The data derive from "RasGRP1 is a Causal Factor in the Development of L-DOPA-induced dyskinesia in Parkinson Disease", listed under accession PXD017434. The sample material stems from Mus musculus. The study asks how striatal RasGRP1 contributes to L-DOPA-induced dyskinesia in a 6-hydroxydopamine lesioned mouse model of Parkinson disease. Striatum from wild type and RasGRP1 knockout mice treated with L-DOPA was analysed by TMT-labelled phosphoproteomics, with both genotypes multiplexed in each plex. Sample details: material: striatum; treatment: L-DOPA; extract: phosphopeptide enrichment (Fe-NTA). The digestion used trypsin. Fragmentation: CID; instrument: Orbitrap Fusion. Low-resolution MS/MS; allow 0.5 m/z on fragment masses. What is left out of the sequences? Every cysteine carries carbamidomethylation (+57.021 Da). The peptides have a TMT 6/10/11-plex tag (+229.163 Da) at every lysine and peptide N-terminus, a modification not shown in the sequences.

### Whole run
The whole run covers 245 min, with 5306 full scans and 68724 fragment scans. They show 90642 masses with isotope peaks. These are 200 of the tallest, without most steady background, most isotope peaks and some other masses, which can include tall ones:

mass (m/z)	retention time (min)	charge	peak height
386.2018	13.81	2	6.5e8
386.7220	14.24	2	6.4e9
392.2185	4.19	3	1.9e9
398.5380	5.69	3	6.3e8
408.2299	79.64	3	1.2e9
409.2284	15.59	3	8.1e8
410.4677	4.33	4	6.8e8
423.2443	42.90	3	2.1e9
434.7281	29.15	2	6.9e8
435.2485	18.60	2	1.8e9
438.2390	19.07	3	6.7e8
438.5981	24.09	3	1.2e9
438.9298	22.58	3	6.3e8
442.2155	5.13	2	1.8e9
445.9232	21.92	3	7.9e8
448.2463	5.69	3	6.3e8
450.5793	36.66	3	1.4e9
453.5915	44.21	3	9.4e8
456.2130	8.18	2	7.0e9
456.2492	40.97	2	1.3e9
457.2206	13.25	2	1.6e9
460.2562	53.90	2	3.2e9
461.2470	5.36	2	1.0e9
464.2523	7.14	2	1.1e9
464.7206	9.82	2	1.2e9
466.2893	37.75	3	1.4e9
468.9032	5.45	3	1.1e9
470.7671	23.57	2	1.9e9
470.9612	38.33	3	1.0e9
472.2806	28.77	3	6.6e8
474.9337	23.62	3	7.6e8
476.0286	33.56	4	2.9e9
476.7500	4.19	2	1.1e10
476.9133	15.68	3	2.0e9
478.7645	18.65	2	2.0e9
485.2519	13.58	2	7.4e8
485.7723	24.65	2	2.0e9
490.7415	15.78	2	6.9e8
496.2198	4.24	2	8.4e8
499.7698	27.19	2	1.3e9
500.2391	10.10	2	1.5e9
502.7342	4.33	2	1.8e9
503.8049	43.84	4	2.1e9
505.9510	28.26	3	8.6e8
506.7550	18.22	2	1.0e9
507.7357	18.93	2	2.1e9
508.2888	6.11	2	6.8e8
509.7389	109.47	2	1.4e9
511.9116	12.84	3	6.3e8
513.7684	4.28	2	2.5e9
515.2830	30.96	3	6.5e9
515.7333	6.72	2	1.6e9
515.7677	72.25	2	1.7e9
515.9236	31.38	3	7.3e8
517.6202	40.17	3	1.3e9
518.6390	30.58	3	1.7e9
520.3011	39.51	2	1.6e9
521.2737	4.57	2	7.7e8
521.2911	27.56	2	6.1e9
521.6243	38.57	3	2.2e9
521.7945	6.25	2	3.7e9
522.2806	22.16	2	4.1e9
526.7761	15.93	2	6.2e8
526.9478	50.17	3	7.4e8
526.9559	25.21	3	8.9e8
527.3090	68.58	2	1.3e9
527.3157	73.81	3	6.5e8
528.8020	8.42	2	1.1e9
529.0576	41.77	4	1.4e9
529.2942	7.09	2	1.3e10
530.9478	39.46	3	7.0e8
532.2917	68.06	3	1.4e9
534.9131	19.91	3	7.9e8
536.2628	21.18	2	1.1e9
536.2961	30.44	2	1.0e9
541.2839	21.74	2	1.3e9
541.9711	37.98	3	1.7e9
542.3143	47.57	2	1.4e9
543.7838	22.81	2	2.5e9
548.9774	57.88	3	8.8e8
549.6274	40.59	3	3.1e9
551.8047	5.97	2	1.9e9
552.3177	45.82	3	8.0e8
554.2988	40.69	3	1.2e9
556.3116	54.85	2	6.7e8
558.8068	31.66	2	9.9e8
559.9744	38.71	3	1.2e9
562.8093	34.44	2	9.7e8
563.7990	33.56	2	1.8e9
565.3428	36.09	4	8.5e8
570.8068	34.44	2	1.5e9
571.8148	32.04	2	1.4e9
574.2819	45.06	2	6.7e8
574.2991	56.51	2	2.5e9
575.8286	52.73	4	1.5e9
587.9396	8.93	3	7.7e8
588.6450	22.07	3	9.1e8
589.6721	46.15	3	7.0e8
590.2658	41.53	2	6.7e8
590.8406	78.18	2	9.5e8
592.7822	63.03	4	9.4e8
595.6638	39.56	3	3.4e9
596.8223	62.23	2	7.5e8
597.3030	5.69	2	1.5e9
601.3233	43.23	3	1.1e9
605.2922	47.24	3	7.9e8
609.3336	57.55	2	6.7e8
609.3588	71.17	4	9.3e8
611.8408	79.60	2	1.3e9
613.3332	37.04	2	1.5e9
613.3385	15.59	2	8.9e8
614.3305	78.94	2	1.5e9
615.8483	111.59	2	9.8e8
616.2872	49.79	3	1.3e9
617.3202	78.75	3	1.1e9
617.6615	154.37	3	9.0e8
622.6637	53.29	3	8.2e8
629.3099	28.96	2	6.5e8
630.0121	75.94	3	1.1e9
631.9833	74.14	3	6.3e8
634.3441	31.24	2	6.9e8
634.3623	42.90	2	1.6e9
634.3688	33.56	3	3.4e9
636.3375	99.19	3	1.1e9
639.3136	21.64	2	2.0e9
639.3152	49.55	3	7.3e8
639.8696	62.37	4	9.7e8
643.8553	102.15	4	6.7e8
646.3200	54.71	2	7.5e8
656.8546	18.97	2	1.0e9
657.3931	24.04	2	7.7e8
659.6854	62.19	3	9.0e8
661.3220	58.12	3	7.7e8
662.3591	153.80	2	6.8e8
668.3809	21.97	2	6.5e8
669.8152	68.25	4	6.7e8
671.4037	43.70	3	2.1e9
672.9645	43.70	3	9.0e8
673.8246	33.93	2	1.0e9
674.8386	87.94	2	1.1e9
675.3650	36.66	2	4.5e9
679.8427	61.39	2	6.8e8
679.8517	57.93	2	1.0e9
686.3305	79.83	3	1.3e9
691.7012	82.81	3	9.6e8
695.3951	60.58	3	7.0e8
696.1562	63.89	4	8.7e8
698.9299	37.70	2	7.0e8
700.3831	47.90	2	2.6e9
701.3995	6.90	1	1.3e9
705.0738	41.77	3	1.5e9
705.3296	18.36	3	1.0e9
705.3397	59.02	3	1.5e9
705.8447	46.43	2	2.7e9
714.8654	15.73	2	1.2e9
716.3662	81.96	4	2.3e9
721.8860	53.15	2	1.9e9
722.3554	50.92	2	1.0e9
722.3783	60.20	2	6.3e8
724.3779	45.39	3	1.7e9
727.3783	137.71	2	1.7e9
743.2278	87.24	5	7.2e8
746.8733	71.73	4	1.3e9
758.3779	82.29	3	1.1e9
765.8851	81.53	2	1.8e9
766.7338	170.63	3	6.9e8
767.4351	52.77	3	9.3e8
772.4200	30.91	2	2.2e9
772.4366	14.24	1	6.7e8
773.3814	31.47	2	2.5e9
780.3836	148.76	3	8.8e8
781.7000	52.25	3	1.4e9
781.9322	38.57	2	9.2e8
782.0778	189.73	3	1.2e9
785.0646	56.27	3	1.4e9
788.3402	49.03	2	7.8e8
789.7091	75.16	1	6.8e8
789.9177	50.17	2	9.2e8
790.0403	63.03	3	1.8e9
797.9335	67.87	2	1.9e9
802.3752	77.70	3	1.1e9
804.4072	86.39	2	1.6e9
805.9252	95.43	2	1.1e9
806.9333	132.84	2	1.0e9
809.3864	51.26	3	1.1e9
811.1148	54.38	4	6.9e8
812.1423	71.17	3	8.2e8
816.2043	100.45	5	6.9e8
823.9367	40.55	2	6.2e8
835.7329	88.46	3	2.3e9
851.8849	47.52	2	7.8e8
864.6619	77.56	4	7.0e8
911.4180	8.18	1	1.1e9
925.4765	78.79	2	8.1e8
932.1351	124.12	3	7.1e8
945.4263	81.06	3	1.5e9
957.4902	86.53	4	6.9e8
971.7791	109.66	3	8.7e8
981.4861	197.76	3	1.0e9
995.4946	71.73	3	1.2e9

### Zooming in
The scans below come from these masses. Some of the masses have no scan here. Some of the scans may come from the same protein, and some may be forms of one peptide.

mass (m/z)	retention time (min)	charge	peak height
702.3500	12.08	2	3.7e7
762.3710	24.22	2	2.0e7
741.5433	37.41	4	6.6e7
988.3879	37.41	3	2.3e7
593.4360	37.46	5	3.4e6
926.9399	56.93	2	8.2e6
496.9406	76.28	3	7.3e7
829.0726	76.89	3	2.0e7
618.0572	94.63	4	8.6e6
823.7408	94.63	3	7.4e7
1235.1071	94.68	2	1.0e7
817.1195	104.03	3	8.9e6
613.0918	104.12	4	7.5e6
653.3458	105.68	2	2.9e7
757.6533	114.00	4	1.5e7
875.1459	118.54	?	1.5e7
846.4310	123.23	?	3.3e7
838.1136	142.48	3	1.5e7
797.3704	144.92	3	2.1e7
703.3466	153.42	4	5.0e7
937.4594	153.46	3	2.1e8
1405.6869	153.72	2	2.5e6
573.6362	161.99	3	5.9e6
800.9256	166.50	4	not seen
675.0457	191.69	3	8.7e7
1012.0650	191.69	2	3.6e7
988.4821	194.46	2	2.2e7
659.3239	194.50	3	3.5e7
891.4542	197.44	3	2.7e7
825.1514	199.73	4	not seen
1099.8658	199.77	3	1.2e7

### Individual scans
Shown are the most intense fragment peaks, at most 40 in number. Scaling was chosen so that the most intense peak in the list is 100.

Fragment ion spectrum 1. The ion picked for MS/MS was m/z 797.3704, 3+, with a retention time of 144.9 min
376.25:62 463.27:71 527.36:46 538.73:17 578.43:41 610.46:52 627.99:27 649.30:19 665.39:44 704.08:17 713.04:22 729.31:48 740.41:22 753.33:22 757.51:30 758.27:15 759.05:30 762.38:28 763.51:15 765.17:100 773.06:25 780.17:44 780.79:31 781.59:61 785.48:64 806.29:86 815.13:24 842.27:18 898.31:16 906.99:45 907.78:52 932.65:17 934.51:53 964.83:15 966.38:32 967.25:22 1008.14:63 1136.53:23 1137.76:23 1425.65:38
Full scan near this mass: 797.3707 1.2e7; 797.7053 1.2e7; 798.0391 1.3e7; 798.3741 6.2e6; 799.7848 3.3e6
Marked peaks:
y1 376.25
y2 463.27
b3 527.36
y3 578.43
b4-H3PO4 610.46
y8^2 627.99
y4 665.39
b10-H2O^2 704.08
b10^2 713.04
y10^2 729.31
y5-H2O 762.38
y5-H2O 13C 763.51
precursor-H3PO4^3 765.17
b11^2 806.29
y12^2 842.27
b13-H2O^2 or b13-NH3^2 898.31
b13^2 906.99
y13^2 932.65
b6 934.51
b14^2 964.83
y6 966.38
y6 13C 967.25
b15^2 1008.14
b8 1136.53
Potential peptides:
1. ALLT[+79.9663]PESDCQWDSDSK	good, 90%
2. ALLTPES[+79.9663]DCQWDSDSK	speculative, 5%

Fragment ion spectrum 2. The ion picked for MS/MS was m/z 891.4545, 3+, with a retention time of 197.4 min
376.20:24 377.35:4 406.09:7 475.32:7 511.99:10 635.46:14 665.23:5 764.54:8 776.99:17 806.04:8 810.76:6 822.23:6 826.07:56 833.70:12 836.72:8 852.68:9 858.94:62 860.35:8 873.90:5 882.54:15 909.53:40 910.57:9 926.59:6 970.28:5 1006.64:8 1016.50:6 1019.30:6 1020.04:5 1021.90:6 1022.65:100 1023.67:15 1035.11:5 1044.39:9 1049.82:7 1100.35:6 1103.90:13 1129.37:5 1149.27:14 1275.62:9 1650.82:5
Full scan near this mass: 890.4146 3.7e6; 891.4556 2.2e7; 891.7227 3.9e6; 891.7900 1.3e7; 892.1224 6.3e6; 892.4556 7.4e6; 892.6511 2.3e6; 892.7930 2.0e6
Marked peaks:
y1 376.20
y1 13C 377.35
y2 475.32
b9^2 511.99
y3 635.46
y9^2 665.23
y4 764.54
y12-H3PO4^2 776.99
b15-H2O^2 806.04
y12^2 826.07
y13-H3PO4^2 833.70
precursor-H3PO4^3 858.94
y5-NH3 860.35
y13^2 882.54
b8 909.53
b8 13C 910.57
b9 1022.65
b9 13C 1023.67
y6 1044.39
b20-H3PO4^2 1100.35
b20^2 1149.27
y12 1650.82
Potential peptides:
1. AAGPGNLVLPGS[+79.9663]LTAS[+79.9663]LECVK	tentative, 50%
2. AAGPGNLVLPGS[+79.9663]LT[+79.9663]ASLECVK	speculative, 35%
3. AAGPGNLVLPGSLT[+79.9663]AS[+79.9663]LECVK	speculative, 15%

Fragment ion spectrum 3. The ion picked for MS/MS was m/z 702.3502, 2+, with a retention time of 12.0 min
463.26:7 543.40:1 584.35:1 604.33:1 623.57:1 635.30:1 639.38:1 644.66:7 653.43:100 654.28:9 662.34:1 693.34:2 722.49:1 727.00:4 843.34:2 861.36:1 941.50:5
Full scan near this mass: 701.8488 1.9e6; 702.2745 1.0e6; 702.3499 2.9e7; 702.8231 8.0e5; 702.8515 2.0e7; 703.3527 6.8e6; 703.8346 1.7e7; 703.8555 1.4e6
Marked peaks:
y2 463.26
b3-H3PO4 584.35
precursor-H3PO4^2 653.43
precursor-H2O^2 693.34
b6-H3PO4 843.34
b6 941.50
Potential peptides:
1. RES[+79.9663]SGDSK	fair, 80%
2. RESS[+79.9663]GDSK	speculative, 10%

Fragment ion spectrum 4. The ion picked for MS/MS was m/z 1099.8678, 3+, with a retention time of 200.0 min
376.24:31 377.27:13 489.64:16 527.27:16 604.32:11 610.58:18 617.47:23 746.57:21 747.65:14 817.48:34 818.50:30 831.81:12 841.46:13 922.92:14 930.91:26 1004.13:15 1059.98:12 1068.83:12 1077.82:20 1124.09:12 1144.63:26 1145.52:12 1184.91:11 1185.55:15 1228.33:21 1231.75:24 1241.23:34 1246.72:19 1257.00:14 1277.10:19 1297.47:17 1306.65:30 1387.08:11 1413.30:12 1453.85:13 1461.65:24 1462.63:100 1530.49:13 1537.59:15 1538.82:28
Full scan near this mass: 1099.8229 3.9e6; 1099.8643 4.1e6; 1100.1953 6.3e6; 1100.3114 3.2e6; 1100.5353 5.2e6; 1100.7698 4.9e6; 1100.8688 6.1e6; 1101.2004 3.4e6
Marked peaks:
y1 376.24
b3 527.27
y3 617.47
y4 746.57
y5 817.48
b17^2 1077.82
y8 1144.63
y8 13C 1145.52
b19^2 1184.91
b20^2 1241.23
b9 1306.65
b24^2 1461.65
b11 1537.59
Potential peptides:
1. ALLT[+79.9663]PQDEECADGDTEVDVIAEQLK	good, 95%
2. ALLTPQDEECADGDT[+79.9663]EVDVIAEQLK	speculative, 5%

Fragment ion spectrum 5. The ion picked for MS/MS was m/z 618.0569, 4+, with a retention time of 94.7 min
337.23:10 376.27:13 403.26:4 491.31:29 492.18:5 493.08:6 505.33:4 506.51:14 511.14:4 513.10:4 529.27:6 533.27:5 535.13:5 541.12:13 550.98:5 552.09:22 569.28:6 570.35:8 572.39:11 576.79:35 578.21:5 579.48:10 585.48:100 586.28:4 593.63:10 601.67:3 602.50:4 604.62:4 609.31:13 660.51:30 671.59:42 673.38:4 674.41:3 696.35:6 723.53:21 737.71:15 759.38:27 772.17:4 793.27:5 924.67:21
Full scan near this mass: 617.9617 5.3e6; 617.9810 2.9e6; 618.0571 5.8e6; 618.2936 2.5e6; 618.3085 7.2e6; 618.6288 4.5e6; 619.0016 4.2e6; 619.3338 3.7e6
Marked peaks:
y1 376.27
y2 491.31
y2 13C 492.18
b8^2 or b9-H3PO4^2 576.79
precursor-H3PO4^4 593.63
b11^2 723.53
b12^2 759.38
b15^2 924.67
Potential peptides:
1. RQSES[+79.9663]IAAPPVASEDMDK	fair, 75%
2. RQS[+79.9663]ESIAAPPVASEDMDK	speculative, 25%

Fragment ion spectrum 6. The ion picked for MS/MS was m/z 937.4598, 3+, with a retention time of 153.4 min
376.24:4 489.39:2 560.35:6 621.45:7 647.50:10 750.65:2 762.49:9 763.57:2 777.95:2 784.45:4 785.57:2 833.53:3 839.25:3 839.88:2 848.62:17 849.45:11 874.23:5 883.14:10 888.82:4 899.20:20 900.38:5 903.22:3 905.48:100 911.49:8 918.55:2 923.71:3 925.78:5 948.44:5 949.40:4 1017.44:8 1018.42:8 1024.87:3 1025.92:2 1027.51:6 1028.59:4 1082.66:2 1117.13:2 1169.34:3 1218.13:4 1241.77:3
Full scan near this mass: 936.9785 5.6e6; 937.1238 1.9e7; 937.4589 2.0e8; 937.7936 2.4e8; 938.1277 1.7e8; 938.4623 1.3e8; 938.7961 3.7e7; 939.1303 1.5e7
Marked peaks:
y1 376.24
y2 489.39
y3 560.35
y11^2 750.65
b5 762.49
b5 13C 763.57
y5 784.45
y5 13C 785.57
b6 833.53
y13^2 848.62
y14-H3PO4^2 883.14
y6 899.20
y6 13C 900.38
b7 948.44
b8-H3PO4 1017.44
y16^2 1024.87
y7 1027.51
y7 13C 1028.59
b20-H3PO4^2 1169.34
y9 1241.77
Potential peptides:
1. FGNVDADS[+79.9663]PVEETIQDHSALK	firm, 99%

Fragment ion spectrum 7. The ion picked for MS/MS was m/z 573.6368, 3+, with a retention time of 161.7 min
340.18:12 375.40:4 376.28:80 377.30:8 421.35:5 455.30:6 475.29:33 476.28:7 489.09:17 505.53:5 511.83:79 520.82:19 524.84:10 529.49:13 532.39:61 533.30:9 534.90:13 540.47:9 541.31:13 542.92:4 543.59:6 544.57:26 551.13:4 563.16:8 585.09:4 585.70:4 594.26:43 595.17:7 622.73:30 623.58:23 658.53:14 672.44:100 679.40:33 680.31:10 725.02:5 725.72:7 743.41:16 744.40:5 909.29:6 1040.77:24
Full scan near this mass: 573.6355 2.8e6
Marked peaks:
y4^2 340.18
y1 376.28
y1 13C 377.30
b7-H2O^2 455.30
y2 475.29
y2 13C 476.28
y7^2 489.09
b8-H2O^2 511.83
b8^2 520.82
y3 532.39
y3 13C 533.30
precursor-H3PO4^3 541.31
b9^2 or b4-H2O 594.26
b10^2 622.73
b11^2 672.44
y4 679.40
y4 13C 680.31
b5 743.41
b5 13C 744.40
b7-H2O 909.29
Potential peptides:
1. S[+79.9663]GGTMPSIFGVK	tentative, 55%
2. SGGT[+79.9663]MPSIFGVK	speculative, 35%

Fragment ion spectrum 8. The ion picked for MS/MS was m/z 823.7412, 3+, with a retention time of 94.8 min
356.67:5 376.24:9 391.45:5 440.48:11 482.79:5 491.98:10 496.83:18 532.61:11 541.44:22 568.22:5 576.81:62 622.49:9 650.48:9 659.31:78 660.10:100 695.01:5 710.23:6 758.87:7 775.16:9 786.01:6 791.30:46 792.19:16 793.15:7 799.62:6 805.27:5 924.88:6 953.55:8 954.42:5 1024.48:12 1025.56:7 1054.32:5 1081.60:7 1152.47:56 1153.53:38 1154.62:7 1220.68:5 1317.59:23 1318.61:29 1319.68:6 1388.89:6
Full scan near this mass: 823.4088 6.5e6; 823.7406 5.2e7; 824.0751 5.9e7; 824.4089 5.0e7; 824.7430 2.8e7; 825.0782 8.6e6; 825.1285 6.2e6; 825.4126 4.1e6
Marked peaks:
b4-H3PO4^2 356.67
y1 376.24
b5-H2O^2 440.48
b6-H2O^2 496.83
b7^2 541.44
b8^2 or b9-H3PO4^2 576.81
y3 622.49
y10-H2O^2 650.48
y10^2 659.31
y11^2 695.01
b12-H3PO4^2 710.23
b12^2 758.87
precursor-H3PO4^3 791.30
b5-H3PO4 799.62
y6 953.55
y6 13C 954.42
y7 1024.48
y7 13C 1025.56
b7 1081.60
b8 1152.47
b8 13C 1153.53
y9 1220.68
y10 1317.59
y11 1388.89
Potential peptides:
1. RQS[+79.9663]ESIAAPPVASEDMDK	good, 85%
2. RQSES[+79.9663]IAAPPVASEDMDK	speculative, 15%

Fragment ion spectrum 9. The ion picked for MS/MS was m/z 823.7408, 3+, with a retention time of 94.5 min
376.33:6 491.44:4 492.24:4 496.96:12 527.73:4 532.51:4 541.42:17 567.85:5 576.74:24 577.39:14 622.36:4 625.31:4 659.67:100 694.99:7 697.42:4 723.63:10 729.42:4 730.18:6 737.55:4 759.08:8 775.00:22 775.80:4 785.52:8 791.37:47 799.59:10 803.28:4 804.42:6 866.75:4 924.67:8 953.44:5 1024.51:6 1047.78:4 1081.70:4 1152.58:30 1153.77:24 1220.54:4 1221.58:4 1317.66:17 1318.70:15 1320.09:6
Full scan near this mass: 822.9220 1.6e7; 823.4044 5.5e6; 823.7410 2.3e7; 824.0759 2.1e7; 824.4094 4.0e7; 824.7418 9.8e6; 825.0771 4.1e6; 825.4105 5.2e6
The same precursor as scan 8 and at about the same time. A modification may sit on another residue here, which would move the fragments between the two sites. The peaks in common include scan 8's y1, y3, y6, y7, y9, y10, y10^2 and y11^2.
Marked peaks:
y1 376.33
y2 491.44
b7-H3PO4^2 492.24
b6-H2O^2 496.96
b8-H3PO4^2 527.73
b7^2 541.42
b8^2 or b9-H3PO4^2 576.74
y3 622.36
y10^2 659.67
y11^2 694.99
b11^2 723.63
b12^2 759.08
precursor-H3PO4^3 791.37
b15^2 924.67
y6 953.44
y7 1024.51
b17^2 1047.78
b8 1152.58
b8 13C 1153.77
y9 1220.54
y9 13C 1221.58
y10 1317.66
y10 13C 1318.70
Potential peptides:
1. RQSES[+79.9663]IAAPPVASEDMDK	fair, 65%
2. RQS[+79.9663]ESIAAPPVASEDMDK	speculative, 35%

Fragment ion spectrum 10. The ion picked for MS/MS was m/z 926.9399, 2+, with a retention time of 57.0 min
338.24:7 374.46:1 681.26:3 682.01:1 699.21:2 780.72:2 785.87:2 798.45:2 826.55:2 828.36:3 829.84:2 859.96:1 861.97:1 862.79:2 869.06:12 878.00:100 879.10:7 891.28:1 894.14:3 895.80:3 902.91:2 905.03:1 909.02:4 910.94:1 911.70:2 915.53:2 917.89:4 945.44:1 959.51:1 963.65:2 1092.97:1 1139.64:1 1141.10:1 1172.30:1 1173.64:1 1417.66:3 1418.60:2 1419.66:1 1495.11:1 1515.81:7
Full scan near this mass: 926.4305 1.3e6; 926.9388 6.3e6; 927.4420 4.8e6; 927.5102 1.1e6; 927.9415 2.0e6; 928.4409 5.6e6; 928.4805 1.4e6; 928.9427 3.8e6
Marked peaks:
y2 338.24
y5 681.26
precursor-H3PO4^2 878.00
precursor-H2O^2 917.89
y7 963.65
b9-H3PO4 1417.66
b9-H3PO4 13C 1418.60
b9 1515.81
Potential peptides:
1. ESKSS[+79.9663]DDIDYR	tentative, 50%
2. ES[+79.9663]KSSDDIDYR	speculative, 25%
3. ESKS[+79.9663]SDDIDYR	speculative, 20%

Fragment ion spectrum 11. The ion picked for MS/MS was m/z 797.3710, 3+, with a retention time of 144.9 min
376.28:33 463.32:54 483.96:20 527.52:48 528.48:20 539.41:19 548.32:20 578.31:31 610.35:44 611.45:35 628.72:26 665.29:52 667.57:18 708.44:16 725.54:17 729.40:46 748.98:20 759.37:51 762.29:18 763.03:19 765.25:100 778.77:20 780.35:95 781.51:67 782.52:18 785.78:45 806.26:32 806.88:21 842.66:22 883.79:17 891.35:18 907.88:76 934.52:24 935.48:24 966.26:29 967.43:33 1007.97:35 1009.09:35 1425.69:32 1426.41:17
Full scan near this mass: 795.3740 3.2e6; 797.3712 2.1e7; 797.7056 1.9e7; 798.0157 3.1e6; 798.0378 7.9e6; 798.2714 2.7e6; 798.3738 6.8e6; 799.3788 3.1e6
Same precursor as scan 1 and at about the same time. A modification may sit on another residue here, which would move the fragments between the two sites. Shared peaks include that scan's b11^2, b15^2, y1, y2, y3 and y4.
Marked peaks:
y1 376.28
y2 463.32
y6^2 483.96
y3 578.31
y4 665.29
b5-NH3 708.44
b5 725.54
y5-H2O 762.29
y5 780.35
b11^2 806.26
b15^2 1007.97
Potential peptides:
1. ALLTPES[+79.9663]DCQWDSDSK	tentative, 60%
2. ALLT[+79.9663]PESDCQWDSDSK	tentative, 40%

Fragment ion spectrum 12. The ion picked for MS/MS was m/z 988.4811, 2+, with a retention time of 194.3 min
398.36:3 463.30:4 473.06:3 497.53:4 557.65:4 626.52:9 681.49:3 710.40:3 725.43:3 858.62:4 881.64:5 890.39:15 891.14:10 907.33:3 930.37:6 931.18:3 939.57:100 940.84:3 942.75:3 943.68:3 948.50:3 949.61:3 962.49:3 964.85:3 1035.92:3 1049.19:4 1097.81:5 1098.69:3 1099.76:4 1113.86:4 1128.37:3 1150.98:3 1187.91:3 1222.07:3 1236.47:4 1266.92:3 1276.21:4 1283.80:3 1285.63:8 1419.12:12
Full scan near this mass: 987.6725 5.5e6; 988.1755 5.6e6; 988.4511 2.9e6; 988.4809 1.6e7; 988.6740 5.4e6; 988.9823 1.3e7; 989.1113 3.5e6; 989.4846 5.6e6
Marked peaks:
b2-H3PO4 398.36
y2 463.30
b3-H3PO4 497.53
y3 626.52
b4 710.40
y4 725.43
precursor-H3PO4^2 939.57
y7 1099.76
y8 1266.92
y9-H3PO4 1283.80
Potential peptides:
1. VS[+79.9663]VDS[+79.9663]NLFVYSK	firm, 99%

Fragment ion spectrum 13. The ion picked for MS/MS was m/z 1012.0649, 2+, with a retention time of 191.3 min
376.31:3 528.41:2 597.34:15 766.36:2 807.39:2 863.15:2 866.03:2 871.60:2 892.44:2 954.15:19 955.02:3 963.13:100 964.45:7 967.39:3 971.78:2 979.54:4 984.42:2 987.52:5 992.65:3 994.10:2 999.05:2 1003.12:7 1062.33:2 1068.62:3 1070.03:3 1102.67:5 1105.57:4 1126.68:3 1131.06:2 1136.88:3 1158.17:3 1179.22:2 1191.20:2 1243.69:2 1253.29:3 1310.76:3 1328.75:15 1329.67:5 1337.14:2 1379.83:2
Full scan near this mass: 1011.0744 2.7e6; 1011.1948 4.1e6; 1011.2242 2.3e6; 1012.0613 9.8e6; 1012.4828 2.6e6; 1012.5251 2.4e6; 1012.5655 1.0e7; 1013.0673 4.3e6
Marked peaks:
y1 376.31
b4-H3PO4 597.34
precursor-H3PO4^2 963.13
precursor-H2O^2 1003.12
b8-NH3 1062.33
y9 1102.67
y11-H2O 1310.76
y11 1328.75
y11 13C 1329.67
b12-H3PO4 1379.83
Potential peptides:
1. NLAS[+79.9663]PEGTLATLGLK	good, 90%

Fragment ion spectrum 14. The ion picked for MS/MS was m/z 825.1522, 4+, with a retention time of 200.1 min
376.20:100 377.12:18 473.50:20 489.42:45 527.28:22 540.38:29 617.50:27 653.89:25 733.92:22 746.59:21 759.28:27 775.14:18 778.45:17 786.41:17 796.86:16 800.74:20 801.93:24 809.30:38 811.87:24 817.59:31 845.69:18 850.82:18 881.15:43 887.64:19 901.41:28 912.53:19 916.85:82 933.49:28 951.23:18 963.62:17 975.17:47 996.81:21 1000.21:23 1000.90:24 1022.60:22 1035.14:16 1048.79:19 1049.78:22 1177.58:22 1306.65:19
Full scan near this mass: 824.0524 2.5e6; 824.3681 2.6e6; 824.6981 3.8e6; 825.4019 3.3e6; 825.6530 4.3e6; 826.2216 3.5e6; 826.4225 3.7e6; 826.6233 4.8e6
The same neutral mass as scan 4, at another charge and at about the same time. Shared peaks include scan 4's b3, b9, y1, y3, y4 and y5.
Marked peaks:
y1 376.20
y1 13C 377.12
y2 489.42
b3 527.28
y3 617.50
y4 746.59
precursor-H3PO4^4 800.74
y5 817.59
y14^2 881.15
y15^2 916.85
b6 933.49
b15^2 963.62
y16^2 996.81
b8 1177.58
b9 1306.65
Potential peptides:
1. ALLT[+79.9663]PQDEECADGDTEVDVIAEQLK	firm, 99%

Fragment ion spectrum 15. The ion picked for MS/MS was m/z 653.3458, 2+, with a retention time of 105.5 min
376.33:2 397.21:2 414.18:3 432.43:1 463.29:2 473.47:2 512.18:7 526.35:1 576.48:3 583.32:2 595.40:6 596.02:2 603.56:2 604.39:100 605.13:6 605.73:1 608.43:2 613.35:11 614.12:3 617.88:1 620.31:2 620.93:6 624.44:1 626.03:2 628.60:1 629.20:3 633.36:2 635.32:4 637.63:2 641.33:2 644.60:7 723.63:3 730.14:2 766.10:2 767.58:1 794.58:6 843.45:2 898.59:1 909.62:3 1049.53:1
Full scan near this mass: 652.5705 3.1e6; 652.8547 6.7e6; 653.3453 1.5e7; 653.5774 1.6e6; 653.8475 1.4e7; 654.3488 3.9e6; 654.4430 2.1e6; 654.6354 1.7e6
Marked peaks:
b1 397.21
b2-H3PO4 414.18
y2 463.29
b2 512.18
y3 576.48
precursor-H3PO4^2 604.39
precursor-H2O^2 644.60
y4 723.63
y5 794.58
y6 909.62
Potential peptides:
1. S[+79.9663]DAFLSK	firm, 99%

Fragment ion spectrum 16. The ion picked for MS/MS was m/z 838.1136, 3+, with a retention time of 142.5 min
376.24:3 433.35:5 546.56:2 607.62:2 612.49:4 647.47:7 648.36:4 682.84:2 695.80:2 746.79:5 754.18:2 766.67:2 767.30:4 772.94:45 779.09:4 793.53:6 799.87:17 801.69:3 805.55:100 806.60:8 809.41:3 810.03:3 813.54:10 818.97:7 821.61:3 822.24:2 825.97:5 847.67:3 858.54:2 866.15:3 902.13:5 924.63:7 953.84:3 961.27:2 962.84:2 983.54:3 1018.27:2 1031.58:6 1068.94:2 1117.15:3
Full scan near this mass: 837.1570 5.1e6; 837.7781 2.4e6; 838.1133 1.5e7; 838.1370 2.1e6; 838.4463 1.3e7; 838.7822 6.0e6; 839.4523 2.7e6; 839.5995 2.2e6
Marked peaks:
y1 376.24
y2 433.35
y3 546.56
b4-H3PO4 612.49
y4 647.47
y4 13C 648.36
precursor-H3PO4^3 805.55
y6 847.67
y12^2 858.54
y13^2 902.13
Potential peptides:
1. TIS[+79.9663]VSGS[+79.9663]TAKDTVTIGK	speculative, 25%
2. TIS[+79.9663]VSGST[+79.9663]AKDTVTIGK	speculative, 20%
3. T[+79.9663]ISVSGS[+79.9663]TAKDTVTIGK	speculative, 15%
4. T[+79.9663]ISVSGST[+79.9663]AKDTVTIGK	speculative, 15%
5. other	speculative, 25%

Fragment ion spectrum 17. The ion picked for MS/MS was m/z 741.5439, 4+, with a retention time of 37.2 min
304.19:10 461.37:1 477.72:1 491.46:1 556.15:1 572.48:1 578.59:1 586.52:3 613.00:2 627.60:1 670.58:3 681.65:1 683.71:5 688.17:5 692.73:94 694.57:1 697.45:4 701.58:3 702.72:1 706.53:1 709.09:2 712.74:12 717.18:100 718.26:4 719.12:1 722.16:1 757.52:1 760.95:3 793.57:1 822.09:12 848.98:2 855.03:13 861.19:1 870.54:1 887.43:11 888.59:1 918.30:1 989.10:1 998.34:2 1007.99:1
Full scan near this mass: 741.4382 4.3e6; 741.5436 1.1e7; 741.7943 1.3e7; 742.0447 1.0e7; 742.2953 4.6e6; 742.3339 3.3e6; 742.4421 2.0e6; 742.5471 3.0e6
Marked peaks:
y2 304.19
b3 586.52
b15-H2O^3 692.73
precursor-H3PO4^4 717.18
y18-H3PO4^3 760.95
y12^2 822.09
b19-H3PO4^3 855.03
b19^3 887.43
b15-H3PO4^2 998.34
Potential peptides:
1. QLDHES[+79.9663]DDADREDEERS[+79.9663]QDER	firm, 98%

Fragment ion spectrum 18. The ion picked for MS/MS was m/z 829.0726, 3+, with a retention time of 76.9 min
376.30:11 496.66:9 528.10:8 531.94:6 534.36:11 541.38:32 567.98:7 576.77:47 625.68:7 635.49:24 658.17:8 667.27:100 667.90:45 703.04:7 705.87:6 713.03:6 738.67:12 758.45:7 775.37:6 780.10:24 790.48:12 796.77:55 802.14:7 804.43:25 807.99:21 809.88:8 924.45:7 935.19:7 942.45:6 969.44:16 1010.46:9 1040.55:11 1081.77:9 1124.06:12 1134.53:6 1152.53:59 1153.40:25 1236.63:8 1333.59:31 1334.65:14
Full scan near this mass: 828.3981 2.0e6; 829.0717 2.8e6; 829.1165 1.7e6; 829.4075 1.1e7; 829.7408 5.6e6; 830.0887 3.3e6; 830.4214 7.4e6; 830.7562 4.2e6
Against scan 8, this peptide measures about 15.99 Da heavier. Recurring here: scan 8's b7^2, b8 and y1. Shifted by that mass, divided by the ion's charge: scan 8's y6 to 969.44, y7 to 1040.55, y9 to 1236.63, y10 to 1333.59, y10^2 to 667.27.
Marked peaks:
y1 376.30
b8-H3PO4^2 528.10
b7^2 541.38
b8^2 or b9-H3PO4^2 576.77
y10^2 667.27
y11^2 703.04
y12^2 738.67
precursor-H3PO4^3 796.77
b15^2 924.45
y6 969.44
b6 1010.46
y7 1040.55
b8-H2O 1134.53
b8 1152.53
b8 13C 1153.40
y9 1236.63
y10 1333.59
y10 13C 1334.65
Potential peptides:
1. RQSES[+79.9663]IAAPPVASEDM[+15.9949]DK	tentative, 50%
2. RQS[+79.9663]ESIAAPPVASEDM[+15.9949]DK	tentative, 50%

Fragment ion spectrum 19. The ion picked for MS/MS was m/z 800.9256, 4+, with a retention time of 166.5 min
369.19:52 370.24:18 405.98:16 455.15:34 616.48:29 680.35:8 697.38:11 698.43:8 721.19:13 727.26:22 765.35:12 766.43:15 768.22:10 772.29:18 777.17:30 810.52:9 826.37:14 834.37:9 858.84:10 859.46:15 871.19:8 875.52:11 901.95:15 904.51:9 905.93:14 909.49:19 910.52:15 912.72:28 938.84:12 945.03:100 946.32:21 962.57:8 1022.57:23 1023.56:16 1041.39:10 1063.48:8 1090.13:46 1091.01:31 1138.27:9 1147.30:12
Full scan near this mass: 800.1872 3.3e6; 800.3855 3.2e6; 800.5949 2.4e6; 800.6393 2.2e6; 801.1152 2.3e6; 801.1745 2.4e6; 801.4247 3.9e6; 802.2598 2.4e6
Marked peaks:
y3 369.19
y3 13C 370.24
b8^2 455.15
b6 697.38
y17^3 727.26
b7 810.52
b17-H2O^2 905.93
b8 909.49
b9 1022.57
b9 13C 1023.56
y16^2 or y17-H3PO4^2 1041.39
y17^2 1090.13
Potential peptides:
1. AAGPGNLVLPGSLTAS[+79.9663]LECVKEEPPR	tentative, 50%
2. AAGPGNLVLPGSLT[+79.9663]ASLECVKEEPPR	speculative, 25%
3. AAGPGNLVLPGS[+79.9663]LTASLECVKEEPPR	speculative, 10%

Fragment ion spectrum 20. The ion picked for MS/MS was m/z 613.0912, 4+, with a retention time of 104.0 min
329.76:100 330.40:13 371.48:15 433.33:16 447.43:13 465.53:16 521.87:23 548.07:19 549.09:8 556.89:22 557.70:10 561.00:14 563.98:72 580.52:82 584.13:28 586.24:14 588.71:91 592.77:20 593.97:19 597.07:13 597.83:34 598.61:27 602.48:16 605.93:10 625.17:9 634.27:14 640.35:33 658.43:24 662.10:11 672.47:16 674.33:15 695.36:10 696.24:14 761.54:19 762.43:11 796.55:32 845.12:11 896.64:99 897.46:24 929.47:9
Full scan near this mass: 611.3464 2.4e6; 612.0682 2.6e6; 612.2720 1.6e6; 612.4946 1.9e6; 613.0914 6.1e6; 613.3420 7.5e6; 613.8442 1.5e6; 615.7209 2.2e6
Marked peaks:
y4^2 329.76
y2 433.33
b8^2 521.87
y6^2 556.89
y11^3 563.98
b9^2 586.24
precursor-H3PO4^4 588.71
y4-H2O or y7^2 640.35
y4 658.43
b4 674.33
y10^2 796.55
y11^2 845.12
b12^2 896.64
b7 929.47
Potential peptides:
1. EPAFSPALQS[+79.9663]PKPQGK	firm, 99%

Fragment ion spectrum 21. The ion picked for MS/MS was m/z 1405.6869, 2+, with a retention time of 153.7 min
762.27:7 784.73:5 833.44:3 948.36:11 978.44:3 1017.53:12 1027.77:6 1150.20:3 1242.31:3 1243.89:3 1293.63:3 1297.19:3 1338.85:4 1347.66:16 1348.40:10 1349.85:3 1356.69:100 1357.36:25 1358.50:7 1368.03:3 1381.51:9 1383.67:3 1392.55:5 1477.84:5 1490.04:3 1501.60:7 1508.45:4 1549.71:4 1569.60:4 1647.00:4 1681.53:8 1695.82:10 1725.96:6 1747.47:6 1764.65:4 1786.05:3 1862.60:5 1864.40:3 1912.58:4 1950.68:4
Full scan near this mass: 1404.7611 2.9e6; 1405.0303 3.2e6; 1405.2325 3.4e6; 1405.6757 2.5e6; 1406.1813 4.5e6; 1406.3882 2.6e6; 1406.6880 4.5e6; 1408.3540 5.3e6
The same neutral mass as scan 6, in a different charge state and at about the same time. Recurring here: scan 6's b5, b6 and b7.
Marked peaks:
b5 762.27
b6 833.44
b7 948.36
b8-H3PO4 1017.53
b10-H2O 1293.63
precursor-H3PO4^2 1356.69
b12 1569.60
y13 1695.82
Potential peptides:
1. FGNVDADS[+79.9663]PVEETIQDHSALK	good, 90%

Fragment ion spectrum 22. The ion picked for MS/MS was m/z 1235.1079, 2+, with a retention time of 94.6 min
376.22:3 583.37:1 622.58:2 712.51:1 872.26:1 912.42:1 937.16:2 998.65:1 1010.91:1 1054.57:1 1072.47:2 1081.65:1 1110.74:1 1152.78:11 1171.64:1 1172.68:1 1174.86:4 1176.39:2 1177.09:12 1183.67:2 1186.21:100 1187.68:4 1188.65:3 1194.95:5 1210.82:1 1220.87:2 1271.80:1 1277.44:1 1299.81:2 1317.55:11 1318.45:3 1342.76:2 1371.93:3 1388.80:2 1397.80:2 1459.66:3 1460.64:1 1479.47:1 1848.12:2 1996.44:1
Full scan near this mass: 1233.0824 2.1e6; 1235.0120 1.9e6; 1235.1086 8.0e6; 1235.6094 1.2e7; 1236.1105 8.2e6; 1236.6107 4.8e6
Same neutral mass as scan 8, in a different charge state and at about the same time. The peaks in common include that scan's b8, y1, y3, y9, y10 and y11.
Marked peaks:
y1 376.22
b3-H3PO4 583.37
y3 622.58
b4-H3PO4 712.51
b8 1152.78
precursor-H3PO4^2 1186.21
y9 1220.87
y10 1317.55
y10 13C 1318.45
y11-NH3 1371.93
y11 1388.80
y12 1459.66
y12 13C 1460.64
b15 1848.12
Potential peptides:
1. RQS[+79.9663]ESIAAPPVASEDMDK	fair, 65%
2. RQSES[+79.9663]IAAPPVASEDMDK	speculative, 25%

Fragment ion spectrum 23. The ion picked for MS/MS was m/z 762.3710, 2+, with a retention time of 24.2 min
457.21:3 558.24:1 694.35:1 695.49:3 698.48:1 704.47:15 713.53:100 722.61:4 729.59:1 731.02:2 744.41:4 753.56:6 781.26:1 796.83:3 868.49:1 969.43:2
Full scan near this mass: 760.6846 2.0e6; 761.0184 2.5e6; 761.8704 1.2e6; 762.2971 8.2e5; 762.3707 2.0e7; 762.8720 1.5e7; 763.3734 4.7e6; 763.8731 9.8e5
Marked peaks:
b3-H3PO4 457.21
b4-H3PO4 558.24
precursor-H3PO4^2 713.53
precursor-H2O^2 753.56
y8 969.43
Potential peptides:
1. TGS[+79.9663]TSSSSSGK	tentative, 55%
2. T[+79.9663]GSTSSSSSGK	speculative, 30%
3. other	speculative, 15%

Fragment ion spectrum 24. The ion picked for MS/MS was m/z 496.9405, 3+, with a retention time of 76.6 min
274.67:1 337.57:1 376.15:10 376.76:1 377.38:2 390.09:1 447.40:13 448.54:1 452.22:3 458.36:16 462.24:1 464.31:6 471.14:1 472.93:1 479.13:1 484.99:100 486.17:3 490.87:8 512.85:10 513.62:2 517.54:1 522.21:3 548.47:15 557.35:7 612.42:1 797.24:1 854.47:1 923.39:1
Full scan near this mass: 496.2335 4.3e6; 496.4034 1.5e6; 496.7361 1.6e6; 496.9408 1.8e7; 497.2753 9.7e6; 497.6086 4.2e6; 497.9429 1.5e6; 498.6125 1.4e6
Marked peaks:
y1 376.15
y2 447.40
y2 13C 448.54
b8-H2O^2 512.85
b8^2 522.21
y3 548.47
b9^2 557.35
b6 854.47
Potential peptides:
1. TIS[+79.9663]VSGSTAK	tentative, 60%
2. T[+79.9663]ISVSGSTAK	speculative, 25%
3. TISVS[+79.9663]GSTAK	speculative, 5%

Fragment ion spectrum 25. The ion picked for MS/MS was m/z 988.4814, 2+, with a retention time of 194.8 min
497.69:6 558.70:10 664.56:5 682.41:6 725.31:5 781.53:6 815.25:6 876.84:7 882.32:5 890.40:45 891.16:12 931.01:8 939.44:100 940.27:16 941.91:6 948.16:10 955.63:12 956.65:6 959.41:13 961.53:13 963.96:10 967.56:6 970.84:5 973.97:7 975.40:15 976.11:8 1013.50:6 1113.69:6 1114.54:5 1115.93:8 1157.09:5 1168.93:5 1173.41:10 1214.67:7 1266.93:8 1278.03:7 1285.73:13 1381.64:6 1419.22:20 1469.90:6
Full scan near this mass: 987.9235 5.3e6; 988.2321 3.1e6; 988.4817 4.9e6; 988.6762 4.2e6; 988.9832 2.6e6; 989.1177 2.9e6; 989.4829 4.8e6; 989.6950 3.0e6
Marked peaks:
precursor-H3PO4^2 939.44
y6-H3PO4 967.56
y8 1266.93
y9 1381.64
Potential peptides:
1. VS[+79.9663]VDSNLFVYS[+79.9663]K	tentative, 60%
2. VS[+79.9663]VDS[+79.9663]NLFVYSK	speculative, 20%
3. VSVDS[+79.9663]NLFVYS[+79.9663]K	speculative, 10%

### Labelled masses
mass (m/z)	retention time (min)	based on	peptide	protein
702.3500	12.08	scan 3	RES[+79.9663]SGDSK (site uncertain)	Eml1 (or a close relative)
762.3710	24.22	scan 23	TGS[+79.9663]TSSSSSGK (site uncertain)	Eml1 (or a close relative)
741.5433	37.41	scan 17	QLDHES[+79.9663]DDADREDEERS[+79.9663]QDER	Dmxl2
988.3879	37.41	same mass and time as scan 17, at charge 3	QLDHES[+79.9663]DDADREDEERS[+79.9663]QDER	Dmxl2
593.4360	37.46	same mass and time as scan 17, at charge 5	QLDHES[+79.9663]DDADREDEERS[+79.9663]QDER	Dmxl2
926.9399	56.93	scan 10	ESKSS[+79.9663]DDIDYR (site uncertain)	Dmxl2
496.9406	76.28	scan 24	TIS[+79.9663]VSGSTAK (site uncertain)	Dmxl2
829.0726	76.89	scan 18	RQSES[+79.9663]IAAPPVASEDM[+15.9949]DK (site uncertain)	Dmxl2
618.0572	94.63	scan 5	RQSES[+79.9663]IAAPPVASEDMDK (site uncertain)	Dmxl2
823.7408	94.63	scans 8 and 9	RQS[+79.9663]ESIAAPPVASEDMDK (site uncertain)	Dmxl2
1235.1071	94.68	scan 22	RQS[+79.9663]ESIAAPPVASEDMDK (site uncertain)	Dmxl2
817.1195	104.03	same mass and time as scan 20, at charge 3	EPAFSPALQS[+79.9663]PKPQGK	Eml1
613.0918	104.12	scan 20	EPAFSPALQS[+79.9663]PKPQGK	Eml1
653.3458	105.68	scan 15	S[+79.9663]DAFLSK	Dmxl2
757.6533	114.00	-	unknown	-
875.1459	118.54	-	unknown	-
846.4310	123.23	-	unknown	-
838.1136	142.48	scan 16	TIS[+79.9663]VSGS[+79.9663]TAKDTVTIGK (only a guess)	Dmxl2, if the peptide is right
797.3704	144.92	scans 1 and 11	ALLT[+79.9663]PESDCQWDSDSK (site uncertain)	Dmxl2
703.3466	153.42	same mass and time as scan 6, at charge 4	FGNVDADS[+79.9663]PVEETIQDHSALK	Dmxl2
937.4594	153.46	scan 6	FGNVDADS[+79.9663]PVEETIQDHSALK	Dmxl2
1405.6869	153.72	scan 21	FGNVDADS[+79.9663]PVEETIQDHSALK	Dmxl2
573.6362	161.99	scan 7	S[+79.9663]GGTMPSIFGVK (site uncertain)	Amer2
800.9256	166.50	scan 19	AAGPGNLVLPGSLTAS[+79.9663]LECVKEEPPR (site uncertain)	Amer2
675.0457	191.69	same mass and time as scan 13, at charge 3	NLAS[+79.9663]PEGTLATLGLK	Dmxl2
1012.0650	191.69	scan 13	NLAS[+79.9663]PEGTLATLGLK	Dmxl2
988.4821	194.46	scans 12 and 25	VS[+79.9663]VDS[+79.9663]NLFVYSK	Dmxl2
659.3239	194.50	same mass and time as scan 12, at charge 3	VS[+79.9663]VDS[+79.9663]NLFVYSK	Dmxl2
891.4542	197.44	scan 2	AAGPGNLVLPGS[+79.9663]LTAS[+79.9663]LECVK (site uncertain)	Amer2
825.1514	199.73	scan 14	ALLT[+79.9663]PQDEECADGDTEVDVIAEQLK	Dmxl2
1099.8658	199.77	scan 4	ALLT[+79.9663]PQDEECADGDTEVDVIAEQLK (site uncertain)	Dmxl2

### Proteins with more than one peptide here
- Scans 1, 4, 5, 6, 8, 9, 10, 11, 12, 13, 14, 15, 17, 18, 21, 22, 24 and 25: 10 peptides of DmX-like protein 2 (Dmxl2, Q8BPN8). These scans cover residues 418-438, 672-687, 1140-1158, 1281-1301, 1397-1406, 1853-1867, 2014-2038, 2392-2409 and 2704-2714 of its 3032 residues. Scan 16 may belong here too.
- Scans 2, 7 and 19: 3 peptides of APC membrane recruitment protein 2 (Amer2, Q8CCJ4). These scans cover residues 71-82 and 212-237 of its 672 residues.
- Scans 3, 20 and 23: 3 peptides of Isoform 3 of Echinoderm microtubule-associated protein-like 1 (Eml1, Q05BC3-3). These scans cover residues 144-151, 157-167 and 176-191 of its 831 residues. 2 of the peptides could also come from a close relative.